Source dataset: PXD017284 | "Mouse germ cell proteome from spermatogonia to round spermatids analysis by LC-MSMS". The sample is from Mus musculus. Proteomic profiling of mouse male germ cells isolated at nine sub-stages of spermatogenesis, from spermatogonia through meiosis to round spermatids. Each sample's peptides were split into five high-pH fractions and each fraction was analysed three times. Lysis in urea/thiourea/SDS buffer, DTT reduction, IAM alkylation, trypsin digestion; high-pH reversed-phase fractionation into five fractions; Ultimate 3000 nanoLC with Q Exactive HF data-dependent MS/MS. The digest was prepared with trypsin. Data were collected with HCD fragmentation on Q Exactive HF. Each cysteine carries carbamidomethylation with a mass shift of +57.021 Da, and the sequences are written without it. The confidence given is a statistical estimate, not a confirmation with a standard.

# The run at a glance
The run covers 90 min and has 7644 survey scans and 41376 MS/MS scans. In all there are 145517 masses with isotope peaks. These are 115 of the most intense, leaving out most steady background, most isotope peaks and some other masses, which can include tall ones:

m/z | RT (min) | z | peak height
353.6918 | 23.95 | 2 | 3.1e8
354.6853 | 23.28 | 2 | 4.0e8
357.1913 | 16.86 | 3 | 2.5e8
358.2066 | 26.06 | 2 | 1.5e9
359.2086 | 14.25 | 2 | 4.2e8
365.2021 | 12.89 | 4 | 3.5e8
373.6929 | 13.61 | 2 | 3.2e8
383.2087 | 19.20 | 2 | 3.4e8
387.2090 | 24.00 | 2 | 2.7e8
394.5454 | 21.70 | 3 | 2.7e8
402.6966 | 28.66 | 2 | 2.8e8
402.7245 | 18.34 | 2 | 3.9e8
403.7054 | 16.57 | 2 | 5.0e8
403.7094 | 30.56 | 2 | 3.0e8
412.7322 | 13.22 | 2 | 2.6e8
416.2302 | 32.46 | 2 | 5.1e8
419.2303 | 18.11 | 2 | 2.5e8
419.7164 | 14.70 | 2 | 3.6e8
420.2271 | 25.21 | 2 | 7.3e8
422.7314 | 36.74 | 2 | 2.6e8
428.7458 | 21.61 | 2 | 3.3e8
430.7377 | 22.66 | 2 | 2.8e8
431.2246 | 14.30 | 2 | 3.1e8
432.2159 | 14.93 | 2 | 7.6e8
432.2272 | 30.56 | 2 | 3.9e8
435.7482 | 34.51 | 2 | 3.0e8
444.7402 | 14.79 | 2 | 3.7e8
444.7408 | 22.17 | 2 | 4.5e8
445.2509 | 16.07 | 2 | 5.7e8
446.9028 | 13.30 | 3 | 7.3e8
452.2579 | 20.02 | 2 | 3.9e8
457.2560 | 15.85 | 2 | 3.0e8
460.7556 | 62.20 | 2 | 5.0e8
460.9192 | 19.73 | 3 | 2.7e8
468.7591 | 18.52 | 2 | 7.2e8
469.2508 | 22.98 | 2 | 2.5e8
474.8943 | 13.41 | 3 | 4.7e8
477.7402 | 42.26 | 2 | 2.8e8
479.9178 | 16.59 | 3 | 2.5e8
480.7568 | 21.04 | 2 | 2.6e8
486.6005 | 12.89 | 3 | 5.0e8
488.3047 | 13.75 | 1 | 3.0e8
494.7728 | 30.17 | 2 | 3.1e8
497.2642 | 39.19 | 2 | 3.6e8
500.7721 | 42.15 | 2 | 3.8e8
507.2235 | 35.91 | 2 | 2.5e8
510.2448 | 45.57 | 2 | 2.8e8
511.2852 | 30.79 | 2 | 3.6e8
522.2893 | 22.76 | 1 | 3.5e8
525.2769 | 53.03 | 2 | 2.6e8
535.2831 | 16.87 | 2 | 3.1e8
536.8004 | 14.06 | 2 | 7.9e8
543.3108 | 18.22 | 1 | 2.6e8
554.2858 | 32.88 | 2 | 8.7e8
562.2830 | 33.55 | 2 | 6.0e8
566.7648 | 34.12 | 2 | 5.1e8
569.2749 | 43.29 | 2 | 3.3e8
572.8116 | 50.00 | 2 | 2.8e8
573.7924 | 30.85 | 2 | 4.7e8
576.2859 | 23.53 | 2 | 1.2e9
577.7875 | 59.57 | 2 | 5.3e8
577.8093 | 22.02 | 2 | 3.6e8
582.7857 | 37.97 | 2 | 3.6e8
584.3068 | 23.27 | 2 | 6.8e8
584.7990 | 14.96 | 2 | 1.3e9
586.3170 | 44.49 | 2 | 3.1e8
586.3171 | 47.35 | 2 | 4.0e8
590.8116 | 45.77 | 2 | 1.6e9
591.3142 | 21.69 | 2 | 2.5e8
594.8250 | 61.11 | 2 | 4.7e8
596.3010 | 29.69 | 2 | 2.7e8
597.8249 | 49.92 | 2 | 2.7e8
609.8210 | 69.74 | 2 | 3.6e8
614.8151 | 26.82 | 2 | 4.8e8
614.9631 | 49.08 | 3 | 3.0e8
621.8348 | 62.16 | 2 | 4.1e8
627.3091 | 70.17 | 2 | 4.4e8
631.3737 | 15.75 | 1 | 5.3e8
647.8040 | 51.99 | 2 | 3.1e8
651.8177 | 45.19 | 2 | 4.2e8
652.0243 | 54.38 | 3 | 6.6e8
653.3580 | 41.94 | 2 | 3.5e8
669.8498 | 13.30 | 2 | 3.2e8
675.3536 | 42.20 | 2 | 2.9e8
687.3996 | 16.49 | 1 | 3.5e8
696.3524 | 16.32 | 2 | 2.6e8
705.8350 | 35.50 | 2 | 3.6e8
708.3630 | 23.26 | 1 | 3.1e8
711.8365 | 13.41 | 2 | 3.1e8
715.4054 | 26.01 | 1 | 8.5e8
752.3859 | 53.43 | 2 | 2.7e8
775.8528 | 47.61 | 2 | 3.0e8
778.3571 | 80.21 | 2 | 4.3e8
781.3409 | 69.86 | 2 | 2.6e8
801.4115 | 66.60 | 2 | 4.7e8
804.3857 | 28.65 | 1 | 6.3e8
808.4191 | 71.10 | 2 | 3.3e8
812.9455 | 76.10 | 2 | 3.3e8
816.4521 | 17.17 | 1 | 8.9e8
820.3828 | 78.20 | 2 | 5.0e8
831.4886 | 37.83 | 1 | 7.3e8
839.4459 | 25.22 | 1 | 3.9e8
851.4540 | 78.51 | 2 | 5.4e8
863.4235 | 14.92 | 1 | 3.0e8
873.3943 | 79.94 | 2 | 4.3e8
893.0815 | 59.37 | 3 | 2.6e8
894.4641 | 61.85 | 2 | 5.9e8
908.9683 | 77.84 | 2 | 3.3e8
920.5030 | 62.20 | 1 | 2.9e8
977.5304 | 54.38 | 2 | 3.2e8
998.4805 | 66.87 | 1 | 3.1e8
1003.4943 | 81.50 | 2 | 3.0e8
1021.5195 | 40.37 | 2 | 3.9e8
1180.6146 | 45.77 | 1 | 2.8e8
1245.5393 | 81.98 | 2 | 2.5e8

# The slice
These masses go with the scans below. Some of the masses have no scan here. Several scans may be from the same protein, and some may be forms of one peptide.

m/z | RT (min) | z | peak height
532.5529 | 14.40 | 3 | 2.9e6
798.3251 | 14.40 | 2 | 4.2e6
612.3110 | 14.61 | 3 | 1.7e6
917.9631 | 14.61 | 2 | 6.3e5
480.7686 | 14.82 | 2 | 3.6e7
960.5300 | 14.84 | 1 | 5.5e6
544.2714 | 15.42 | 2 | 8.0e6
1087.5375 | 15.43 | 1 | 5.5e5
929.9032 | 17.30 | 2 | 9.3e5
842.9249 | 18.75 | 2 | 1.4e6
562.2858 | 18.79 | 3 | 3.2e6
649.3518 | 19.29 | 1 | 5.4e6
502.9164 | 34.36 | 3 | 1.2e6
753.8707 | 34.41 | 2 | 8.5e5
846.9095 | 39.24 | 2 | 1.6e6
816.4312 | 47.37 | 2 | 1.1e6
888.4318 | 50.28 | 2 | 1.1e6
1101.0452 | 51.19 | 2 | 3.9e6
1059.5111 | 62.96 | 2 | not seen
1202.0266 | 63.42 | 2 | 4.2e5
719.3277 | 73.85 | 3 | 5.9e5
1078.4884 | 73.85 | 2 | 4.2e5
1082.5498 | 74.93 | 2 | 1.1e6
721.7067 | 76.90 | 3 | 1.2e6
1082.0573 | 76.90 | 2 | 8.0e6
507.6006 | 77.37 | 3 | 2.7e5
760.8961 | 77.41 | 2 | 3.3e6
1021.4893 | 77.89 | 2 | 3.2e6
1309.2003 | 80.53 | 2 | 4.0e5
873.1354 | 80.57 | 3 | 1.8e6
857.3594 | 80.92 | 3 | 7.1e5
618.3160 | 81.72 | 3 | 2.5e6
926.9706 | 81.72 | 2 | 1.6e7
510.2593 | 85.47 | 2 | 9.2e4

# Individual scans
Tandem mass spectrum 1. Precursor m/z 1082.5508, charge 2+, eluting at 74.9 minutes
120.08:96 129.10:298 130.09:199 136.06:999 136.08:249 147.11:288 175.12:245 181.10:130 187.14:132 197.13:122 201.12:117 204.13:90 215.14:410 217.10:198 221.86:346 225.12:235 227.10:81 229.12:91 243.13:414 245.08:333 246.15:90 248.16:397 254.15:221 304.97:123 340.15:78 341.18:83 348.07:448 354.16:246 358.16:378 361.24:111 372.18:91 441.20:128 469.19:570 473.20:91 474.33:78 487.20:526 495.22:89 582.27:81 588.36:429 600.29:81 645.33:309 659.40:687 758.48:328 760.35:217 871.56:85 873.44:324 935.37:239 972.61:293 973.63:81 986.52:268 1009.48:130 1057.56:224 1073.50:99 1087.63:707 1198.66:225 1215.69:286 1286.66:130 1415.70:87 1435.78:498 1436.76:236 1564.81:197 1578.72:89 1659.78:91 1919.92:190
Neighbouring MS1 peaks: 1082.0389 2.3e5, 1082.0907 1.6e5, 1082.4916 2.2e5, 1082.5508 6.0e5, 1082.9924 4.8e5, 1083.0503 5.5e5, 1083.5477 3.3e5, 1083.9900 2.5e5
Marked peaks:
  129.10 y(1)-H2O
  130.09 y(1)-NH3
  136.08 Imm-Y
  147.11 y(1)
  201.12 int. DL-CO
  215.14 a(2)
  225.12 b(2)-H2O
  229.12 int. DL
  243.13 b(2)
  245.08 int. ED
  248.16 y(2)
  340.15 int. LED-H2O
  354.16 b(3)-H2O
  358.16 int. LED
  361.24 y(3)
  372.18 b(3)
  469.19 b(4)-H2O
  474.33 y(4)
  487.20 b(4)
  582.27 b(5)-H2O
  588.36 y(6)
  600.29 b(5)
  659.40 y(7)
  758.48 y(8)
  871.56 y(9)
  972.61 y(10)
  1087.63 y(11)
  1198.66 y(12)-NH3
  1215.69 y(12)
  1435.78 y(14)
  1564.81 y(15)
Sequence: ELEDLEGYQN[Deamidated]TIVAGGLITK, 0.99
Protein: Pre-mRNA-processing factor 40 homolog A (Prpf40a, Q9R1C7)

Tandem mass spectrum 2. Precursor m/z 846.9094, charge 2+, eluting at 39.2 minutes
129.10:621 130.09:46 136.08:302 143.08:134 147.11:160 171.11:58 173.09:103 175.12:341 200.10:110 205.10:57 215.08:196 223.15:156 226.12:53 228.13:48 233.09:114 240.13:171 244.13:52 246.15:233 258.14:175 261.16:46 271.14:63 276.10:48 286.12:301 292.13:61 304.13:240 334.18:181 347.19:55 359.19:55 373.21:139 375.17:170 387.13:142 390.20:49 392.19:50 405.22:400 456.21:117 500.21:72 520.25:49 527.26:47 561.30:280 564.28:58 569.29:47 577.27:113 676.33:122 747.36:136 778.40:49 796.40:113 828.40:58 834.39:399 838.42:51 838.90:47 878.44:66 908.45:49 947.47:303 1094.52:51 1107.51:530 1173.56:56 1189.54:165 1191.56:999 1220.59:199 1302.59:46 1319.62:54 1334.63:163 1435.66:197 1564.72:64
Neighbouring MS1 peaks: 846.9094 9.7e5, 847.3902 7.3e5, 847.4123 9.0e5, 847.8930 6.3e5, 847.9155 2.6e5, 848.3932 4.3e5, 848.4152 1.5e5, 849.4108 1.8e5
Marked peaks:
  175.12 y(1)
  240.13 b(2)-H2O
  246.15 y(2)
  258.14 b(2)
  359.19 b(3)
  456.21 b(4)-NH3
  561.30 y(5)
  569.29 b(5)-NH3
  676.33 y(6)
  747.36 y(7)
  834.39 y(8)
  947.47 y(9)
  1107.51 y(10)
  1220.59 y(11)
  1334.63 y(12)
  1435.66 y(13)
  1564.72 y(14)
Sequence: KETNLCLSADVSEAR, 0.99
Protein: Uridine 5'-monophosphate synthase (Umps, P13439)

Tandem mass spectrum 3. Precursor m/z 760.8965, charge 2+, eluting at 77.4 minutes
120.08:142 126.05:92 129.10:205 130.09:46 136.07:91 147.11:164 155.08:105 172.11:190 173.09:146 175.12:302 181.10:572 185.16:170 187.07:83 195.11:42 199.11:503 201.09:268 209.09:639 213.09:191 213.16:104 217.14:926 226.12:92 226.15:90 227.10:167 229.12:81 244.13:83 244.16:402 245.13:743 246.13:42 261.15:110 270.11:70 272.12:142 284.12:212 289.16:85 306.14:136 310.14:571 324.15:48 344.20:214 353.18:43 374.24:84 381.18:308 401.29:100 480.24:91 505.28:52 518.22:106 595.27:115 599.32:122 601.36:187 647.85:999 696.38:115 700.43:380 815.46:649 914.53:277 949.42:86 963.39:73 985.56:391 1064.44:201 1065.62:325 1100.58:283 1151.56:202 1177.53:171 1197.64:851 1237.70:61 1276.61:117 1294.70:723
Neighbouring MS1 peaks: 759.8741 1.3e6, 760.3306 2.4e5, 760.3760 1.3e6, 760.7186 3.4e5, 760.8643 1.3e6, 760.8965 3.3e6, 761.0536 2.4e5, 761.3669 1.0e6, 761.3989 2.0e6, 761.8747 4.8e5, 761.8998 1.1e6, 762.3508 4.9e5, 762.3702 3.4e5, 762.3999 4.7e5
Marked peaks:
  173.09 int. AE-CO
  175.12 y(1)
  187.07 int. DA
  195.11 int. PP
  199.11 a(2)
  201.09 int. AE
  209.09 b(2)-H2O
  213.09 int. PD
  227.10 b(2)
  284.12 int. PDA
  306.14 b(3)-H2O
  310.14 int. PPD
  324.15 b(3)
  381.18 int. PPDA
  401.29 y(3)
  480.24 int. PPDAV
  518.22 b(5)-H2O
  595.27 int. PPDAVD
  599.32 y(11)(2+)
  601.36 y(5)
  647.85 y(12)(2+)
  696.38 y(13)(2+)
  700.43 y(6)
  815.46 y(7)
  914.53 y(8)
  985.56 y(9)
  1100.58 y(10)
  1197.64 y(11)
  1294.70 y(12)
Sequence: EPPPDAVDVAELLR, 0.99
Protein: Malonyl-CoA-acyl carrier protein transacylase, mitochondrial (Mcat, Q8R3F5)

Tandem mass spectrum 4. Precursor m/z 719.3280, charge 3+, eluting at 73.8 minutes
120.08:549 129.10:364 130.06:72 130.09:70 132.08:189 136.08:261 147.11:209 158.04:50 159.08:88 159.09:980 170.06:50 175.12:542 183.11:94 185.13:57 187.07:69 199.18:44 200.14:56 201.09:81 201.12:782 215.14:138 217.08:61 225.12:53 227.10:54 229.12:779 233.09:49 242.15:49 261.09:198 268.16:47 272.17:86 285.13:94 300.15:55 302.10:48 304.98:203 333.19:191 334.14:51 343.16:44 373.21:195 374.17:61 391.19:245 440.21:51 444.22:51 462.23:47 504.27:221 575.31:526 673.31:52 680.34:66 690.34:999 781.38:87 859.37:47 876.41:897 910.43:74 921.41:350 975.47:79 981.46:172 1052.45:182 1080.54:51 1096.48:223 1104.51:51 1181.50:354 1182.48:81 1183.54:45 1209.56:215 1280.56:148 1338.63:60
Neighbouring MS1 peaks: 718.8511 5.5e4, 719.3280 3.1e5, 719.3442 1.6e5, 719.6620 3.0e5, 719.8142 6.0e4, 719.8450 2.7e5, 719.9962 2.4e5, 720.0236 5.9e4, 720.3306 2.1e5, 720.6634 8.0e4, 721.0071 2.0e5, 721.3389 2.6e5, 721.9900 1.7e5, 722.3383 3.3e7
Marked peaks:
  120.08 Imm-F
  159.08 int. GE-CO
  159.09 Imm-W
  175.12 y(1)
  183.11 b(2)-NH3
  185.13 int. AI
  187.07 int. GE
  200.14 b(2)
  201.09 int. AE
  201.12 int. IS
  217.08 int. SE
  229.12 int. EV
  233.09 int. EM-CO
  261.09 int. EM
  300.15 int. N[Deamidated]AI
  334.14 int. FGE
  374.17 y(3)-NH3
  391.19 y(3)
  440.21 b(4)-NH3
  504.27 y(4)
  575.31 y(5)
  673.31 y(6)-NH3
  690.34 y(6)
  876.41 y(7)
  921.41 b(8)
  1052.45 b(9)
  1181.50 b(10)
  1280.56 b(11)
Sequence: KAEQMFGEMEVWN[Deamidated]AISER, 0.99
Protein: Pre-mRNA-processing factor 40 homolog A (Prpf40a, Q9R1C7)

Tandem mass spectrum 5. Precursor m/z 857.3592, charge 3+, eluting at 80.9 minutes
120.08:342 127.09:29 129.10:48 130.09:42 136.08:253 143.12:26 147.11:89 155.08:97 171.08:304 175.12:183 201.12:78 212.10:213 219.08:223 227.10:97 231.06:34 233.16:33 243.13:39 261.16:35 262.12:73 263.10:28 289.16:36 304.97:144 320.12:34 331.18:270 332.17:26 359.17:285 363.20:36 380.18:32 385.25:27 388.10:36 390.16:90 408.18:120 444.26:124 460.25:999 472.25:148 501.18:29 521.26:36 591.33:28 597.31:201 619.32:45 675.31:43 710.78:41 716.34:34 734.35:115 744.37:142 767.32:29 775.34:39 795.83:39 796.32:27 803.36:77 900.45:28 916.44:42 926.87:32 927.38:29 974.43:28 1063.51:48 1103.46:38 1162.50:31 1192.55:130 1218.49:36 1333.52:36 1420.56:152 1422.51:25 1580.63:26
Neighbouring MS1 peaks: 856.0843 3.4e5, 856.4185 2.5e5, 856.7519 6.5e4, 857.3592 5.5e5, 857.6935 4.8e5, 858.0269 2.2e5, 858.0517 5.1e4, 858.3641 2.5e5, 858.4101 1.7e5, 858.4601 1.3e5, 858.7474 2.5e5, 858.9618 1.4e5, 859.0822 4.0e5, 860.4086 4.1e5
Marked peaks:
  120.08 Imm-F
  127.09 int. PG-CO
  155.08 int. PG
  175.12 y(1)
  201.12 int. LS
  212.10 int. PGG
  219.08 a(2)
  231.06 int. DD
  233.16 int. FL-CO
  261.16 int. FL
  262.12 int. GGF
  320.12 int. FDG
  359.17 int. PGGF
  363.20 y(3)
  460.25 y(4)
  472.25 int. PGGFL
  597.31 y(5)
  619.32 int. PGGFLF
  710.78 y(12)(2+)
  744.37 y(6)
  767.32 y(13)(2+)
  775.34 y(21)(3+)
  795.83 y(14)(2+)
  974.43 y(8)
  1103.46 y(9)
  1162.50 y(21)(2+)
  1218.49 y(10)
  1333.52 y(11)
  1420.56 y(12)
Sequence: DMPGGFLFDGLSDDEDDFHPSTR, 0.99
Protein: Ubiquitin-like protein 7 (Ubl7, Q91W67)

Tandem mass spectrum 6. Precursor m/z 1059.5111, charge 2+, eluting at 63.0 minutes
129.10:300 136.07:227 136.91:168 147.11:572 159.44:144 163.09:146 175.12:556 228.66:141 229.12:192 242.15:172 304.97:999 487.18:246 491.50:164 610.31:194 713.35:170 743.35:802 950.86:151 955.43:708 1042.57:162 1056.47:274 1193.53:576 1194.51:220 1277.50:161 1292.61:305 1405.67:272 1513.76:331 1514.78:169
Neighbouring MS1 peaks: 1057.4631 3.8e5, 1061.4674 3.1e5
Marked peaks:
  175.12 y(1)
  487.18 b(4)
  713.35 b(6)
  743.35 y(6)
  955.43 y(8)
  1056.47 y(9)
  1193.53 y(10)
  1292.61 y(11)
  1405.67 y(12)
Sequence: DEQNLLLVHTPDMPENPR, 0.90
Protein: GTPase Era, mitochondrial (Eral1, Q9CZU4)

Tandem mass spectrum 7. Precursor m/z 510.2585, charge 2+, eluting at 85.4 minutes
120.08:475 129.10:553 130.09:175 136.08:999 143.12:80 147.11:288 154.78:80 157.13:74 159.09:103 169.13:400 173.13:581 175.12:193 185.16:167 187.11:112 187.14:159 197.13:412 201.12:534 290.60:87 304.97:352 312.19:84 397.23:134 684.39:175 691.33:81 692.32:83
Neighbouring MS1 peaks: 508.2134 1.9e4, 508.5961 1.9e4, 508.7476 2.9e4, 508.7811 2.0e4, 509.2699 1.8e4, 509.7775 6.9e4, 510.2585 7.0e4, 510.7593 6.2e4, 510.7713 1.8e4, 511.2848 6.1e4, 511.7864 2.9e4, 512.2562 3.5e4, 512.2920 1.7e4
Marked peaks: nothing assigned
Sequence: no peptide assigned

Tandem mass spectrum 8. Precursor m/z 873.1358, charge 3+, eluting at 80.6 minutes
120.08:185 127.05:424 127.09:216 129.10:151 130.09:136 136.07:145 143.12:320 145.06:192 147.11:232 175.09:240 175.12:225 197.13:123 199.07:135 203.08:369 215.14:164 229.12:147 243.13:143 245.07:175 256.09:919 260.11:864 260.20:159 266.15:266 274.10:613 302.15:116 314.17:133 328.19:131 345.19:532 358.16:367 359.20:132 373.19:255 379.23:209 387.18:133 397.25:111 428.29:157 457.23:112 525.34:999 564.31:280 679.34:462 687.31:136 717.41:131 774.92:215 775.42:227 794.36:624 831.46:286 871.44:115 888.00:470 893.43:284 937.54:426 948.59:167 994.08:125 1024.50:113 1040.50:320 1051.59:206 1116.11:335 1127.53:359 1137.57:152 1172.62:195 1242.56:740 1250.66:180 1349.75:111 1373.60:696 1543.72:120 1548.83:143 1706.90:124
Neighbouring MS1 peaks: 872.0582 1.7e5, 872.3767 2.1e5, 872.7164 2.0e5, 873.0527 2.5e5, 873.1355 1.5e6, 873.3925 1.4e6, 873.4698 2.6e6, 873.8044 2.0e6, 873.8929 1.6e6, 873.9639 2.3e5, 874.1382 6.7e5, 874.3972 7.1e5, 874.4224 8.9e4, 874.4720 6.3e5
Marked peaks:
  127.05 b(2)-H2O
  129.10 y(1)-H2O
  130.09 y(1)-NH3
  145.06 b(2)
  147.11 y(1)
  256.09 b(3)-H2O
  260.20 y(2)
  266.15 int. PPA
  274.10 b(3)
  358.16 int. IED
  379.23 int. LPPA
  387.18 b(4)
  428.29 y(4)
  525.34 y(5)
  717.41 y(13)(2+)
  774.92 y(14)(2+)
  775.42 y(14)(2+) 13C
  831.46 y(15)(2+)
  888.00 y(16)(2+)
  937.54 y(17)(2+)
  948.59 y(9)
  994.08 y(18)(2+)
  1051.59 y(19)(2+)
  1116.11 y(20)(2+)
  1548.83 y(14)
Sequence: GSEIEDLVLLDEEARPVNLPPALK, 0.99
Protein: CDKN2A-interacting protein (Cdkn2aip, Q8BI72)

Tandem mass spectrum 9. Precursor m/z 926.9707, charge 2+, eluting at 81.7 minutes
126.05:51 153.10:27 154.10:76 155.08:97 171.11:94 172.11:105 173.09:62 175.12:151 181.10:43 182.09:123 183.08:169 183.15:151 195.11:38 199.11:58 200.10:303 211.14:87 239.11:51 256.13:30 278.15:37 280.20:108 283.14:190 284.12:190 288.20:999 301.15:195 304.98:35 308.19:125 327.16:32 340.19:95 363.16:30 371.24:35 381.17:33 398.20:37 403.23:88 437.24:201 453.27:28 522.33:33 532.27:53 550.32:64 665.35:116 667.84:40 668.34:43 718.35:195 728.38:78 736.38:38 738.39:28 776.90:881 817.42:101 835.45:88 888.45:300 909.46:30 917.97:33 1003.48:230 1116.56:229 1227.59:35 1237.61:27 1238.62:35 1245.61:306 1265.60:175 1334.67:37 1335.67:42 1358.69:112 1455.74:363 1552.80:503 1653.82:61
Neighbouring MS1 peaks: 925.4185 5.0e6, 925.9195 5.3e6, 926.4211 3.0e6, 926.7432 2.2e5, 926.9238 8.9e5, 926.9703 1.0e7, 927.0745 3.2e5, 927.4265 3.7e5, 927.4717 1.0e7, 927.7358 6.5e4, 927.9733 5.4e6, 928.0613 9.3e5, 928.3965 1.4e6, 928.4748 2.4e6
Marked peaks:
  155.08 int. AT-H2O
  171.11 int. AV
  172.11 a(2)
  173.09 int. AT
  175.12 y(1)
  181.10 int. TP-H2O
  182.09 b(2)-H2O
  183.08 b(2)-NH3
  183.15 int. PI-CO
  195.11 int. PP
  199.11 int. TP
  200.10 b(2)
  211.14 int. PI
  283.14 b(3)-H2O
  284.12 b(3)-NH3
  288.20 y(2)
  301.15 b(3)
  308.19 int. PPI
  340.19 int. PIE
  381.17 b(4)-NH3
  398.20 b(4)
  403.23 y(3)
  437.24 int. PPIE
  453.27 int. PIEL
  532.27 y(4)
  550.32 int. PPIEL
  665.35 int. PPIELD
  718.35 y(5)
  728.38 y(12)(2+)
  776.90 y(13)(2+)
  817.42 y(6)
  888.45 y(7)
  917.97 parent-H2O(2+)
  1003.48 y(8)
  1116.56 y(9)
  1227.59 y(10)-H2O
  1245.61 y(10)
  1358.69 y(11)
  1455.74 y(12)
  1552.80 y(13)
Sequence: QATPPIELDAVWEDIR, 0.99
Protein: Pre-mRNA-processing factor 40 homolog A (Prpf40a, Q9R1C7)

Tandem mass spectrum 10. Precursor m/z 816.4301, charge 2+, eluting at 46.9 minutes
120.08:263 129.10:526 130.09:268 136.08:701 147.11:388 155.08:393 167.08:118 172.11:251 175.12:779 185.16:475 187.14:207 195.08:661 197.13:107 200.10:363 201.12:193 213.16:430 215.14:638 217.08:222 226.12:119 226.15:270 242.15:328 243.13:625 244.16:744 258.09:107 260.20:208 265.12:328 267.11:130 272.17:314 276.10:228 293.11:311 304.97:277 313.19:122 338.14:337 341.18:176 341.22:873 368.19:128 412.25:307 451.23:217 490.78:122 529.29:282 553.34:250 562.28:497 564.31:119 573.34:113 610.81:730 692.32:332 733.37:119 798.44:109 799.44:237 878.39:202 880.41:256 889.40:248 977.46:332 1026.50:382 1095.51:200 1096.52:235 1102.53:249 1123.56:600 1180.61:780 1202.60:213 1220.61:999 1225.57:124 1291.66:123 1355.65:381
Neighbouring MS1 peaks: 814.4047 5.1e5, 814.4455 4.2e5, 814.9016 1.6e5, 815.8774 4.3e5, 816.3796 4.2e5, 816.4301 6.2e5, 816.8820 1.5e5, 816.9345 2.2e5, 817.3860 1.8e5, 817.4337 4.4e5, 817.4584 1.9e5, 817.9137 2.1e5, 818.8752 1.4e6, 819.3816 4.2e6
Marked peaks:
  129.10 y(1)-H2O
  130.09 y(1)-NH3
  147.11 y(1)
  185.16 a(2)
  213.16 b(2)
  226.15 y(2)-H2O
  244.16 y(2)
  313.19 int. LQA
  341.22 b(3)
  412.25 b(4)
  529.29 y(5)
  562.28 y(11)(2+)
  610.81 y(12)(2+)
  1026.50 y(10)
  1123.56 y(11)
  1202.60 y(12)-H2O
  1220.61 y(12)
Sequence: VLQAPPPDIGN[Deamidated]GEVPK, 0.90
Protein: Remodeling and spacing factor 1 (Rsf1, E9PWW9)

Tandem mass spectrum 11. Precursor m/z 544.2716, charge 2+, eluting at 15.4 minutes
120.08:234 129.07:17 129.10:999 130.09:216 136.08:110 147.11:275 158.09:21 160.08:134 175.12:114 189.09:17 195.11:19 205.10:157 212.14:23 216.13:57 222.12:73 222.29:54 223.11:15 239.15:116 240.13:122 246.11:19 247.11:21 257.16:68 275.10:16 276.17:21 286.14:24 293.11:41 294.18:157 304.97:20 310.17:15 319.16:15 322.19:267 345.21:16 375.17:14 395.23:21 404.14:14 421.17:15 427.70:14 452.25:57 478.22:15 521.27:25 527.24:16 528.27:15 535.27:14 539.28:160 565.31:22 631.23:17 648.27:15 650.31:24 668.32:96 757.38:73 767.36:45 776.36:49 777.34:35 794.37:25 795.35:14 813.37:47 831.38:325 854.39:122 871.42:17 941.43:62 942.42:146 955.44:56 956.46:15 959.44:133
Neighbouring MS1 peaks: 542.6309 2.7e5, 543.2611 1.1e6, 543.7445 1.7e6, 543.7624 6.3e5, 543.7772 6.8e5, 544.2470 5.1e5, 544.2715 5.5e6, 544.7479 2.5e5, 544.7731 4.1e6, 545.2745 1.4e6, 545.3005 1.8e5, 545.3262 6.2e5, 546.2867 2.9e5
Marked peaks:
  120.08 Imm-F
  129.10 y(1)-H2O
  130.09 y(1)-NH3
  136.08 Imm-Y
  147.11 y(1)
  239.15 b(2)-H2O
  240.13 b(2)-NH3
  246.11 int. SGT
  257.16 b(2)
  276.17 y(2)-H2O
  293.11 int. YE
  294.18 y(2)
  395.23 y(3)
  421.17 int. QYE
  452.25 y(4)
  521.27 y(5)-H2O
  535.27 parent-H2O(2+)
  539.28 y(5)
  650.31 y(6)-H2O
  668.32 y(6)
  776.36 b(7)-H2O
  777.34 b(7)-NH3
  794.37 b(7)
  813.37 y(7)-H2O
  831.38 y(7)
  941.43 b(8)
  942.42 y(8)-NH3
  959.44 y(8)
Sequence: KQYESGTFK, 0.99
Protein: Uridine 5'-monophosphate synthase (Umps, P13439)

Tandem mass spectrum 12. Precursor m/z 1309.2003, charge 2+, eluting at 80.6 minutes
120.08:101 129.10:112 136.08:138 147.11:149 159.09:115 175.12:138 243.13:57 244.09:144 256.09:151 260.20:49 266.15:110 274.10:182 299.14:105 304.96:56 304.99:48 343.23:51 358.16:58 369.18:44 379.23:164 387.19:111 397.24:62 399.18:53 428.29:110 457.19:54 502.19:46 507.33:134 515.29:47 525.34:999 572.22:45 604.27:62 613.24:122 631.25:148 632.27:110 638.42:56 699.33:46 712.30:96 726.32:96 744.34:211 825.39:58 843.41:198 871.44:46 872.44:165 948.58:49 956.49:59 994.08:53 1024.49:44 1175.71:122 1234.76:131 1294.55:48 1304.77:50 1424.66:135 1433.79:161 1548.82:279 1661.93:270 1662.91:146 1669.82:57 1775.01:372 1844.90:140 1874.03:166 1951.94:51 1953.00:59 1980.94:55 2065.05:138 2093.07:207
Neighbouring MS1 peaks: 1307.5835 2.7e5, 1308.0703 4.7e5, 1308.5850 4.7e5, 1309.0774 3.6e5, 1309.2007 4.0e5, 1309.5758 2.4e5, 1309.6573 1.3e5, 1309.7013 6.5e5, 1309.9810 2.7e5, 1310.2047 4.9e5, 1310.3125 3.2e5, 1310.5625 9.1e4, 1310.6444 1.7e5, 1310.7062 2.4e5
The same neutral mass as scan 8, at another charge and at about the same time. Recurring here: that scan's b(4), y(1), y(2), y(4), y(5), y(9), y(14) and y(18)(2+).
Marked peaks:
  129.10 y(1)-H2O
  147.11 y(1)
  243.13 int. EI
  256.09 b(3)-H2O
  260.20 y(2)
  266.15 int. PPA
  274.10 b(3)
  358.16 int. IED
  369.18 b(4)-H2O
  379.23 int. LPPA
  387.19 b(4)
  428.29 y(4)
  525.34 y(5)
  613.24 b(6)-H2O
  631.25 b(6)
  638.42 y(6)
  726.32 b(7)-H2O
  744.34 b(7)
  825.39 b(8)-H2O
  843.41 b(8)
  948.58 y(9)
  956.49 b(9)
  994.08 y(18)(2+)
  1175.71 y(11)
  1304.77 y(12)
  1424.66 b(13)-H2O
  1433.79 y(13)
  1548.82 y(14)
  1669.82 b(15)
  1775.01 y(16)
  2093.07 b(19)
Sequence: GSEIEDLVLLDEEARPVNLPPALK, 0.99
Protein: CDKN2A-interacting protein (Cdkn2aip, Q8BI72)

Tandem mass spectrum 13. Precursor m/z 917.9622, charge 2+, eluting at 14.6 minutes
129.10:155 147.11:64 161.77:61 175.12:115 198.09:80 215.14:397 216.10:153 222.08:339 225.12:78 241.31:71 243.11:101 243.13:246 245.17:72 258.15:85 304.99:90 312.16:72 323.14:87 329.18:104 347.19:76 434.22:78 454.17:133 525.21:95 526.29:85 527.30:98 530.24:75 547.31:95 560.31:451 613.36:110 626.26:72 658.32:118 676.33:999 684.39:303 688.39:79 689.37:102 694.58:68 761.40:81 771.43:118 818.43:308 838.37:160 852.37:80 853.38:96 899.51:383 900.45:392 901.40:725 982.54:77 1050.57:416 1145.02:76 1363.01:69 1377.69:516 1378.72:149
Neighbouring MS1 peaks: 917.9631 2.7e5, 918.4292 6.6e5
Marked peaks:
  129.10 y(1)-H2O
  147.11 y(1)
  215.14 a(2)
  225.12 b(2)-H2O
  243.13 b(2)
  258.15 y(2)-NH3
  312.16 b(3)-H2O
  329.18 int. ISQ
  560.31 y(5)
  688.39 y(6)
  689.37 y(12)(2+)
  1050.57 y(9)
  1377.69 y(12)
Sequence: EISQPETPQHKPSTQK, 0.90
Protein: DNA primase large subunit (Prim2, P33610)

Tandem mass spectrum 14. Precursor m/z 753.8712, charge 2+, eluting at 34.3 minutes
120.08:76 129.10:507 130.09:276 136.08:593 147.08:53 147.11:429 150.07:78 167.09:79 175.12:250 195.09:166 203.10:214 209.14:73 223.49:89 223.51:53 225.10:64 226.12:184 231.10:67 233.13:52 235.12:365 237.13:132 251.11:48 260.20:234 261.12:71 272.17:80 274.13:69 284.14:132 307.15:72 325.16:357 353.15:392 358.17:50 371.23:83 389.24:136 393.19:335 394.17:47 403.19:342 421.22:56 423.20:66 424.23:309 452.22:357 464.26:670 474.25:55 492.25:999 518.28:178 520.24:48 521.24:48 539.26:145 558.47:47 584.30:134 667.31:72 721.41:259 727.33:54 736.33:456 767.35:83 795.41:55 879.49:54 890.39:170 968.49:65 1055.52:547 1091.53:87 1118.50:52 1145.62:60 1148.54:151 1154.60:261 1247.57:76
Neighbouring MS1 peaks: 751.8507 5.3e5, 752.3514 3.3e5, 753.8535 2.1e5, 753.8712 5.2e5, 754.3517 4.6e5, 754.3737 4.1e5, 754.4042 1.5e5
Marked peaks:
  129.10 y(1)-H2O
  130.09 y(1)-NH3
  136.08 Imm-Y
  147.11 y(1)
  260.20 y(2)
  325.16 a(4)
  353.15 b(4)
  371.23 y(3)-H2O
  389.24 y(3)
  424.23 a(5)
  452.22 b(5)
  518.28 y(4)
  521.24 b(6)-H2O
  539.26 b(6)
  727.33 b(8)
  890.39 b(9)
  968.49 y(8)
  1055.52 y(9)
  1118.50 b(11)
  1154.60 y(10)
Sequence: GTGHVSSTYVEELK, 0.99
Protein: Serine/threonine-protein phosphatase 4 regulatory subunit 3B (Ppp4r3b, Q922R5)

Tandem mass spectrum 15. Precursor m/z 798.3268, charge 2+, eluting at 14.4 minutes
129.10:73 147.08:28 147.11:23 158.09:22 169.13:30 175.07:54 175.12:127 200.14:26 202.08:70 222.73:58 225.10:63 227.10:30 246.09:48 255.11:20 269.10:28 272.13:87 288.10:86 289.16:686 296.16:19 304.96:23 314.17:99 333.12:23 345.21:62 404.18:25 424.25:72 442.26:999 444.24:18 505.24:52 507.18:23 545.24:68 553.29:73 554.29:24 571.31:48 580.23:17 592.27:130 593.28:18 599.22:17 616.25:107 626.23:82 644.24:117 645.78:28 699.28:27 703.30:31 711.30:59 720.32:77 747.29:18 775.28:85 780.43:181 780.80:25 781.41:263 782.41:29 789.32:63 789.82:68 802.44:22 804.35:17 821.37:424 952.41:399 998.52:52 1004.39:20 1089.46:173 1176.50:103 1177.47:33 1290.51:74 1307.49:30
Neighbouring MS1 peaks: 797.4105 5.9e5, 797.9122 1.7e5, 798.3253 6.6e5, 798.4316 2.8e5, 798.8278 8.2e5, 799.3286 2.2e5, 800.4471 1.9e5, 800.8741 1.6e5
Marked peaks:
  147.08 a(2)
  158.09 y(1)-NH3
  175.07 b(2)
  175.12 y(1)
  202.08 int. NS
  225.10 int. SH
  246.09 int. MN
  269.10 int. HM
  272.13 y(2)-NH3
  288.10 b(3)-H2O
  289.16 y(2)
  333.12 int. SMN
  404.18 y(3)
  505.24 y(4)
  507.18 b(5)
  545.24 y(9)(2+)
  580.23 y(10)-NH3(2+)
  592.27 y(5)
  616.25 a(6)
  626.23 b(6)-H2O
  644.24 b(6)
  645.78 y(11)(2+)
  703.30 y(6)-NH3
  711.30 y(12)(2+)
  720.32 y(6)
  747.29 a(7)
  775.28 b(7)
  789.32 parent-H2O(2+)
  789.82 parent-NH3(2+)
  804.35 y(7)-NH3
  821.37 y(7)
  952.41 y(8)
  1004.39 b(9)
  1089.46 y(9)
  1176.50 y(10)
  1307.49 b(12)
Sequence: SSMNSHMTQSTDNR, 0.99
Protein: CDKN2A-interacting protein (Cdkn2aip, Q8BI72)

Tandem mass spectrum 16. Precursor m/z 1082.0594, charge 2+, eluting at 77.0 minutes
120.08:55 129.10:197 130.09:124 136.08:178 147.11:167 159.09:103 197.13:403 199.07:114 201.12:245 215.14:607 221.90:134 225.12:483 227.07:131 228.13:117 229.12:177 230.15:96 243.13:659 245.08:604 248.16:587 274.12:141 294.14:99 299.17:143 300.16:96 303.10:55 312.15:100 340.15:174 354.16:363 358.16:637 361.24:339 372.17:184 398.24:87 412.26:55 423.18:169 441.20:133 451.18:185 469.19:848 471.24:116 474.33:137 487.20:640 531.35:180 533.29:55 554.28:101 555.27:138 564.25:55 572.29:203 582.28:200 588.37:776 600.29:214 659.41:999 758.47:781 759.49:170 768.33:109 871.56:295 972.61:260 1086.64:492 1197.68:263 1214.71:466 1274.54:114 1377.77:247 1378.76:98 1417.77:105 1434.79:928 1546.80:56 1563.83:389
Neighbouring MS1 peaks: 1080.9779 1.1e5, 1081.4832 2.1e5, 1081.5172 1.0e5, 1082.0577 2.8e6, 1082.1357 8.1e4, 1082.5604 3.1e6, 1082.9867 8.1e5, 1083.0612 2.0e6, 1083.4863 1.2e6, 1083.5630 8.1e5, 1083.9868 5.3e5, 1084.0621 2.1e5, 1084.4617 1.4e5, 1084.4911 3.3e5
Relative to scan 1, this peptide measures about 0.98 Da lighter. Shared peaks include that scan's y(2), y(3), y(4), y(6), y(7), y(8), y(9) and y(10). Moved by the same mass: scan 1's y(11) to 1086.64, y(12) to 1214.71, y(14) to 1434.79, y(15) to 1563.83.
Marked peaks:
  129.10 y(1)-H2O
  130.09 y(1)-NH3
  136.08 Imm-Y
  147.11 y(1)
  201.12 int. DL-CO
  215.14 a(2)
  225.12 b(2)-H2O
  227.07 int. ED-H2O
  228.13 int. VAG
  229.12 int. DL
  230.15 y(2)-H2O
  243.13 b(2)
  245.08 int. ED
  248.16 y(2)
  299.17 int. AGGL
  300.16 int. LEG
  340.15 int. LED-H2O
  354.16 b(3)-H2O
  358.16 int. LED
  361.24 y(3)
  372.17 b(3)
  469.19 b(4)-H2O
  471.24 int. LEDL
  474.33 y(4)
  487.20 b(4)
  531.35 y(5)
  572.29 a(5)
  582.28 b(5)-H2O
  588.37 y(6)
  600.29 b(5)
  659.41 y(7)
  758.47 y(8)
  768.33 b(7)-H2O
  871.56 y(9)
  972.61 y(10)
  1086.64 y(11)
  1197.68 y(12)-NH3
  1214.71 y(12)
  1274.54 b(11)-H2O
  1377.77 y(13)
  1417.77 y(14)-NH3
  1434.79 y(14)
  1546.80 y(15)-NH3
  1563.83 y(15)
Sequence: ELEDLEGYQNTIVAGGLITK, 0.99
Protein: Pre-mRNA-processing factor 40 homolog A (Prpf40a, Q9R1C7)

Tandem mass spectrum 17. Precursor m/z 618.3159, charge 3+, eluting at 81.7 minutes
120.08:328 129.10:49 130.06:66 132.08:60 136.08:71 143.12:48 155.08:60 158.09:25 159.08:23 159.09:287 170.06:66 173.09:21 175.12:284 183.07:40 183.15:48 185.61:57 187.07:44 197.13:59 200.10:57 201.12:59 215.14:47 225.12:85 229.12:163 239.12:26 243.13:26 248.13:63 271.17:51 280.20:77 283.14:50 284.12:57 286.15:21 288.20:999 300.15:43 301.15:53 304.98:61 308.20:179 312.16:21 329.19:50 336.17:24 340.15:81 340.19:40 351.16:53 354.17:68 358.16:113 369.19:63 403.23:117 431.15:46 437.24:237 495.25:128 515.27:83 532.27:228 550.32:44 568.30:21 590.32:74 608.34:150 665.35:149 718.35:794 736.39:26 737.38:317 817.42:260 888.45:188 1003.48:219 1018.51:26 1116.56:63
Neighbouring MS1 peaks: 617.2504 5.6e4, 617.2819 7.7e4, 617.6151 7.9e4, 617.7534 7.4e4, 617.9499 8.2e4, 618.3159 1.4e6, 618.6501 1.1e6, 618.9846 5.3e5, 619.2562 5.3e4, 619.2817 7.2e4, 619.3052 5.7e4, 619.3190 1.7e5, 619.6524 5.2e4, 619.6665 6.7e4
Same neutral mass as scan 9, at another charge and at about the same time. Shared peaks include scan 9's y(2), y(3), y(4), y(5), y(6), y(7), y(8) and y(9).
Marked peaks:
  155.08 int. AT-H2O
  158.09 y(1)-NH3
  159.08 int. DA-CO
  159.09 Imm-W
  173.09 int. AT
  175.12 y(1)
  183.07 b(2)-NH3
  187.07 int. DA
  200.10 b(2)
  201.12 int. LD-CO
  215.14 int. IE-CO
  225.12 int. IE-H2O
  229.12 int. LD
  243.13 int. IE
  271.17 y(2)-NH3
  283.14 b(3)-H2O
  284.12 b(3)-NH3
  286.15 int. VW
  288.20 y(2)
  300.15 int. LDA
  301.15 b(3)
  308.20 int. PPI
  340.15 int. ELD-H2O
  340.19 int. PIE
  351.16 y(5)-NH3(2+)
  358.16 int. ELD
  403.23 y(3)
  431.15 int. WED
  437.24 int. PPIE
  495.25 b(5)
  532.27 y(4)
  550.32 int. PPIEL
  568.30 int. PIELD
  590.32 b(6)-H2O
  608.34 b(6)
  665.35 int. PPIELD
  718.35 y(5)
  737.38 b(7)
  817.42 y(6)
  888.45 y(7)
  1003.48 y(8)
  1018.51 b(10)-H2O
  1116.56 y(9)
Sequence: QATPPIELDAVWEDIR, 0.99
Protein: Pre-mRNA-processing factor 40 homolog A (Prpf40a, Q9R1C7)

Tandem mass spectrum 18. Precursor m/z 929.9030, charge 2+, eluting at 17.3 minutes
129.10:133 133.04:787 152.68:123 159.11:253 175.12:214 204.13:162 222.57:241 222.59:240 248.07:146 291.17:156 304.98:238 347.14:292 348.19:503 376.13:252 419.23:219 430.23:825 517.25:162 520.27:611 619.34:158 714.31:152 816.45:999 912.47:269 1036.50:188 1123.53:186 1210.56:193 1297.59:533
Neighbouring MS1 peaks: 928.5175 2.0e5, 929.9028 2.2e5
Marked peaks:
  129.10 y(1)-H2O
  133.04 Imm-C(cam)
  159.11 a(2)
  204.13 y(2)
  248.07 int. CS
  291.17 y(3)
  347.14 b(3)
  348.19 y(4)
  376.13 int. CSQ
  419.23 y(5)
  520.27 y(6)
  619.34 y(7)
  1036.50 y(11)
  1123.53 y(12)
  1210.56 y(13)
  1297.59 y(14)
Sequence: SVCSQSSSN[Deamidated]SSQVTAGSGK, 0.90
Protein: CDKN2A-interacting protein (Cdkn2aip, Q8BI72)

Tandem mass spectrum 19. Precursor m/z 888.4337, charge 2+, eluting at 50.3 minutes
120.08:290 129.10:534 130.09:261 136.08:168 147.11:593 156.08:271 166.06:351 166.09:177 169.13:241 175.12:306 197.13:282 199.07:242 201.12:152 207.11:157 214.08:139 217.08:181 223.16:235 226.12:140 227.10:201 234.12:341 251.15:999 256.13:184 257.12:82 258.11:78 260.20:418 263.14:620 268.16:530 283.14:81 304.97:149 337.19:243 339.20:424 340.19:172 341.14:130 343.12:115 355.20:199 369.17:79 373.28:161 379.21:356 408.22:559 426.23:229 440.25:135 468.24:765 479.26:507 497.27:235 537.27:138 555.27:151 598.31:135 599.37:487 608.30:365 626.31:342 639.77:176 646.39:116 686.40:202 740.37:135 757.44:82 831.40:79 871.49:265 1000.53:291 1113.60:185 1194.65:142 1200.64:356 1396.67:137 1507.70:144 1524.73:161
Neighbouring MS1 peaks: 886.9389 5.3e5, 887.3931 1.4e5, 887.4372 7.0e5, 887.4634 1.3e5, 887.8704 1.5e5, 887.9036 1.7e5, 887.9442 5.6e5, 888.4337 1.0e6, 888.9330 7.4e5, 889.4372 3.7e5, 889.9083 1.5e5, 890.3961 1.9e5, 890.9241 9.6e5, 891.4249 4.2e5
Marked peaks:
  129.10 y(1)-H2O
  130.09 y(1)-NH3
  147.11 y(1)
  214.08 b(3)-H2O
  256.13 int. ASP
  260.20 y(2)
  340.19 int. PEI
  343.12 b(4)-H2O
  373.28 y(3)
  599.37 y(5)
  686.40 y(6)
  757.44 y(7)
  871.49 y(8)
  1000.53 y(9)
  1113.60 y(10)
  1200.64 y(11)
Sequence: GSSESQSLENASPEILK, 0.99
Protein: Remodeling and spacing factor 1 (Rsf1, E9PWW9)

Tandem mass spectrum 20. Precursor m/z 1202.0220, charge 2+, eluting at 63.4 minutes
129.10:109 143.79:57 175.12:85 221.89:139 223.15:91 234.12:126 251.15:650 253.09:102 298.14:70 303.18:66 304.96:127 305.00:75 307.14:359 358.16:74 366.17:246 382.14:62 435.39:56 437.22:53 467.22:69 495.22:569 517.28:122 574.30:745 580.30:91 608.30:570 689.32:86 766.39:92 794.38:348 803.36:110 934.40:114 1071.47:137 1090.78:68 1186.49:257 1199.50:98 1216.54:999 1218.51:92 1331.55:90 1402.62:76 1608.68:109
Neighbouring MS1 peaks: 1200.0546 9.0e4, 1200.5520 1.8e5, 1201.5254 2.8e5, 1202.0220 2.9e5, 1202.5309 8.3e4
Marked peaks:
  129.10 y(1)-H2O
  223.15 a(2)
  251.15 b(2)
  253.09 int. HD
  307.14 y(2)
  358.16 int. DEL
  366.17 b(3)
  382.14 int. HDE
  467.22 a(4)
  495.22 b(4)
  517.28 y(4)
  574.30 y(5)
  580.30 a(5)
  608.30 b(5)
  689.32 y(6)
  766.39 a(6)
  794.38 b(6)
  803.36 y(7)
  934.40 y(8)
  1071.47 b(8)
  1199.50 y(11)-NH3
  1216.54 y(11)
  1331.55 y(12)
  1608.68 y(14)
Sequence: LHDELWYNDPGQMNDGPLCK via the M+1 peak, 0.99
Protein: Ribonuclease 3 (Drosha, Q5HZJ0)

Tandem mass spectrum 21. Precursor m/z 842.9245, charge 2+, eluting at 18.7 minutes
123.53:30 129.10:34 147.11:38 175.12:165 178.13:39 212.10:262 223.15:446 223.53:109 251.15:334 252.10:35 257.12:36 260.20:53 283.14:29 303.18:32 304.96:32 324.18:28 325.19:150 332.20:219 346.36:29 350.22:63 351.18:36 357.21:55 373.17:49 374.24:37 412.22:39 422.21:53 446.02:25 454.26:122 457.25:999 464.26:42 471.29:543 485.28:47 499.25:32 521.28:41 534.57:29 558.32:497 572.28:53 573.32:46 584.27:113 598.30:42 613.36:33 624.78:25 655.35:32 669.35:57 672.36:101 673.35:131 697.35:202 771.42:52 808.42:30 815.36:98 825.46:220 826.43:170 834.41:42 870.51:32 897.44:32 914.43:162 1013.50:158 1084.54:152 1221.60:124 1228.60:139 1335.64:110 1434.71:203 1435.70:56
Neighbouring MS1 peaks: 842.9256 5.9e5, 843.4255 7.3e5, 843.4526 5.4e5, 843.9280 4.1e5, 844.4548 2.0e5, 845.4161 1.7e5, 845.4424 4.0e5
Marked peaks:
  175.12 y(1)
  212.10 int. PN
  223.15 a(2)
  251.15 b(2)
  283.14 int. PNA
  332.20 b(3)-H2O
  350.22 b(3)
  351.18 int. VNH
  422.21 int. VNHA
  457.25 y(4)
  464.26 b(4)
  572.28 y(5)
  672.36 b(6)
  771.42 b(7)
  815.36 y(7)
  834.41 parent-NH3(2+)
  870.51 b(8)
  914.43 y(8)
  1013.50 y(9)
  1084.54 y(10)
  1221.60 y(11)
  1228.60 b(11)
  1335.64 y(12)
  1434.71 y(13)
Sequence: HIVNHAVVNEDPNAR, 0.99
Protein: Kinesin family member 13B (Kif13b, A0A286YCV9)

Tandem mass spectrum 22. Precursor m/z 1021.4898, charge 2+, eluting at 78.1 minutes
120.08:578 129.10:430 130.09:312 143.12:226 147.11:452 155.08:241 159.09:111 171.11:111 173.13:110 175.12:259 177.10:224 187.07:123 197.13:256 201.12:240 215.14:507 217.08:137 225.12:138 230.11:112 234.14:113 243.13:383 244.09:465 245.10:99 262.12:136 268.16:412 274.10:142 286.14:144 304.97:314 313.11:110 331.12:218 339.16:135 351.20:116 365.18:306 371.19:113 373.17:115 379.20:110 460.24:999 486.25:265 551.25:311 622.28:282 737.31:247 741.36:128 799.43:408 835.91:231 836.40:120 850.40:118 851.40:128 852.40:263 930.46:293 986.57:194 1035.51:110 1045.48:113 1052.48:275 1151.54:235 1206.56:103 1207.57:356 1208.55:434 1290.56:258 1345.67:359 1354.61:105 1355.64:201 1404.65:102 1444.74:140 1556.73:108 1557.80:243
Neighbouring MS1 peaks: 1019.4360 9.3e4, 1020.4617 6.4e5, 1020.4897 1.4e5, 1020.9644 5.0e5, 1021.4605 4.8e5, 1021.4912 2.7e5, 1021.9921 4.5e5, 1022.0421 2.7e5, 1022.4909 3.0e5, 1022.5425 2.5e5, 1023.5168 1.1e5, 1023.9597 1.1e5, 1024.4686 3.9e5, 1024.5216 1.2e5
Marked peaks:
  129.10 y(1)-H2O
  130.09 y(1)-NH3
  147.11 y(1)
  215.14 a(2)
  225.12 b(2)-H2O
  243.13 b(2)
  268.16 int. PGL
  460.24 y(4)
  799.43 y(7)
  835.91 y(15)(2+)
  930.46 y(8)
  1045.48 y(9)
  1290.56 y(11)
  1556.73 y(14)-NH3
Sequence: LEEPGLLNMDMPLEPSEK, 0.90
Protein: Remodeling and spacing factor 1 (Rsf1, E9PWW9)
Likely co-fragmented peptide: ELGGESNFGDALLDAGESMK, 2+, precursor 1020.46. Ions: y(3) 365.18, y(5) 551.25, y(6) 622.28, y(7) 737.31, y(8) 850.40, y(12) 1206.56

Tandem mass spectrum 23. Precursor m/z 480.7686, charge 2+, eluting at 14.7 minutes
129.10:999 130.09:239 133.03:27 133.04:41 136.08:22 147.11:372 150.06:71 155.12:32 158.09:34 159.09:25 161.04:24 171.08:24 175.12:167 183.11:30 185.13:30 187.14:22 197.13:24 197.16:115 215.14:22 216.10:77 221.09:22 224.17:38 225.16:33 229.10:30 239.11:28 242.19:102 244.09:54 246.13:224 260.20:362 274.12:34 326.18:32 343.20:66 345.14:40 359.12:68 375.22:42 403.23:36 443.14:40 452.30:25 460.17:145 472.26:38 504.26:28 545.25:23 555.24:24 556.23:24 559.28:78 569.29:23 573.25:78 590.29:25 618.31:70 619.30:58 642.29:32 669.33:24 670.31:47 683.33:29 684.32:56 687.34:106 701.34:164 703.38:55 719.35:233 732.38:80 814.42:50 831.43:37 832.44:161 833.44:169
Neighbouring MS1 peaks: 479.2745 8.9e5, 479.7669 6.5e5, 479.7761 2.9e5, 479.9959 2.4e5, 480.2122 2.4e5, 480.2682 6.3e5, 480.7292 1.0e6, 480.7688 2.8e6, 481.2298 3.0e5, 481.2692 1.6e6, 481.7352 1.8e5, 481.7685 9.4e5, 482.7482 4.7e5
Marked peaks:
  129.10 y(1)-H2O
  130.09 y(1)-NH3
  147.11 y(1)
  224.17 b(2)-H2O
  225.16 b(2)-NH3
  242.19 b(2)
  260.20 y(2)
  345.14 int. TNE
  359.12 int. NED
  375.22 y(3)
  460.17 int. TNED
  472.26 parent-NH3(2+)
  504.26 y(4)
  569.29 b(5)-NH3
  618.31 y(5)
  683.33 b(6)-H2O
  684.32 b(6)-NH3
  701.34 b(6)
  719.35 y(6)
  832.44 y(7)
  833.44 y(7) 13C
Sequence: KLTNEDIK, 0.99
Protein: CDKN2A-interacting protein (Cdkn2aip, Q8BI72)

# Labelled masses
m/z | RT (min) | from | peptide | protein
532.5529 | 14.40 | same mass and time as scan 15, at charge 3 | SSMNSHMTQSTDNR | Cdkn2aip
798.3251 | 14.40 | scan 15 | SSMNSHMTQSTDNR | Cdkn2aip
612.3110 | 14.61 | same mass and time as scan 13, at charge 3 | EISQPETPQHKPSTQK | Prim2
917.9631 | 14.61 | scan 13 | EISQPETPQHKPSTQK | Prim2
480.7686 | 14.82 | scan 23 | KLTNEDIK | Cdkn2aip
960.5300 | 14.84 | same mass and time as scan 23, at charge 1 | KLTNEDIK | Cdkn2aip
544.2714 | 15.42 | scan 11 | KQYESGTFK | Umps
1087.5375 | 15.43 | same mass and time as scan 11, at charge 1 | KQYESGTFK | Umps
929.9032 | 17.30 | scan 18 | SVCSQSSSN[Deamidated]SSQVTAGSGK | Cdkn2aip
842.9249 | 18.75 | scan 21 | HIVNHAVVNEDPNAR | Kif13b
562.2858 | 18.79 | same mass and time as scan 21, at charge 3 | HIVNHAVVNEDPNAR | Kif13b
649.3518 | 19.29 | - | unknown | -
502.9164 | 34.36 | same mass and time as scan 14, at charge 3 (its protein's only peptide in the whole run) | GTGHVSSTYVEELK | Ppp4r3b (rests on one peptide)
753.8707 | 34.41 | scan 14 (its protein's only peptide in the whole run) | GTGHVSSTYVEELK | Ppp4r3b (rests on one peptide)
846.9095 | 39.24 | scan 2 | KETNLCLSADVSEAR | Umps
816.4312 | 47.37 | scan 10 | VLQAPPPDIGN[Deamidated]GEVPK | Rsf1
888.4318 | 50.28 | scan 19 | GSSESQSLENASPEILK | Rsf1
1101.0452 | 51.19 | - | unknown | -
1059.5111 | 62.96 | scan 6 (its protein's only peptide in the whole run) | DEQNLLLVHTPDMPENPR | Eral1 (rests on one peptide)
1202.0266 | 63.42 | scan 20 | LHDELWYNDPGQMNDGPLCK via the M+1 peak | Drosha
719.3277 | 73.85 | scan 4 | KAEQMFGEMEVWN[Deamidated]AISER | Prpf40a
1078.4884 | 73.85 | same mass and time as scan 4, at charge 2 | KAEQMFGEMEVWN[Deamidated]AISER | Prpf40a
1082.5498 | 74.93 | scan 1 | ELEDLEGYQN[Deamidated]TIVAGGLITK | Prpf40a
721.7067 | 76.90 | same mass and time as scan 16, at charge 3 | ELEDLEGYQNTIVAGGLITK | Prpf40a
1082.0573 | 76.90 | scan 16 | ELEDLEGYQNTIVAGGLITK | Prpf40a
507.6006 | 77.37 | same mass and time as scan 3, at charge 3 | EPPPDAVDVAELLR | Mcat
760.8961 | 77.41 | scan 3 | EPPPDAVDVAELLR | Mcat
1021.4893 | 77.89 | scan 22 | LEEPGLLNMDMPLEPSEK | Rsf1
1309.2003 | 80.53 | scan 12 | GSEIEDLVLLDEEARPVNLPPALK | Cdkn2aip
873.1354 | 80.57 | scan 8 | GSEIEDLVLLDEEARPVNLPPALK | Cdkn2aip
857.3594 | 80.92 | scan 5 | DMPGGFLFDGLSDDEDDFHPSTR | Ubl7
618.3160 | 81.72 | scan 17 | QATPPIELDAVWEDIR | Prpf40a
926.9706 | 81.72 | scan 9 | QATPPIELDAVWEDIR | Prpf40a
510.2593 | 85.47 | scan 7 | unknown | -

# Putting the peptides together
- Scans 1, 4, 9, 16 and 17: 3 peptides of Pre-mRNA-processing factor 40 homolog A (Prpf40a, Q9R1C7). These scans cover residues 214-233, 481-498 and 752-767 of its 953 residues.
- Scans 2 and 11: 2 peptides of Uridine 5'-monophosphate synthase (Umps, P13439). These scans cover residues 250-264 and 324-332 of its 481 residues.
- Scans 8, 12, 15, 18 and 23: 4 peptides of CDKN2A-interacting protein (Cdkn2aip, Q8BI72). These scans cover residues 204-222, 244-257, 410-417 and 534-557 of its 563 residues.
- Scans 10, 19 and 22: 3 peptides of Remodeling and spacing factor 1 (Rsf1, E9PWW9). These scans cover residues 55-70, 533-550 and 657-673 of its 1441 residues.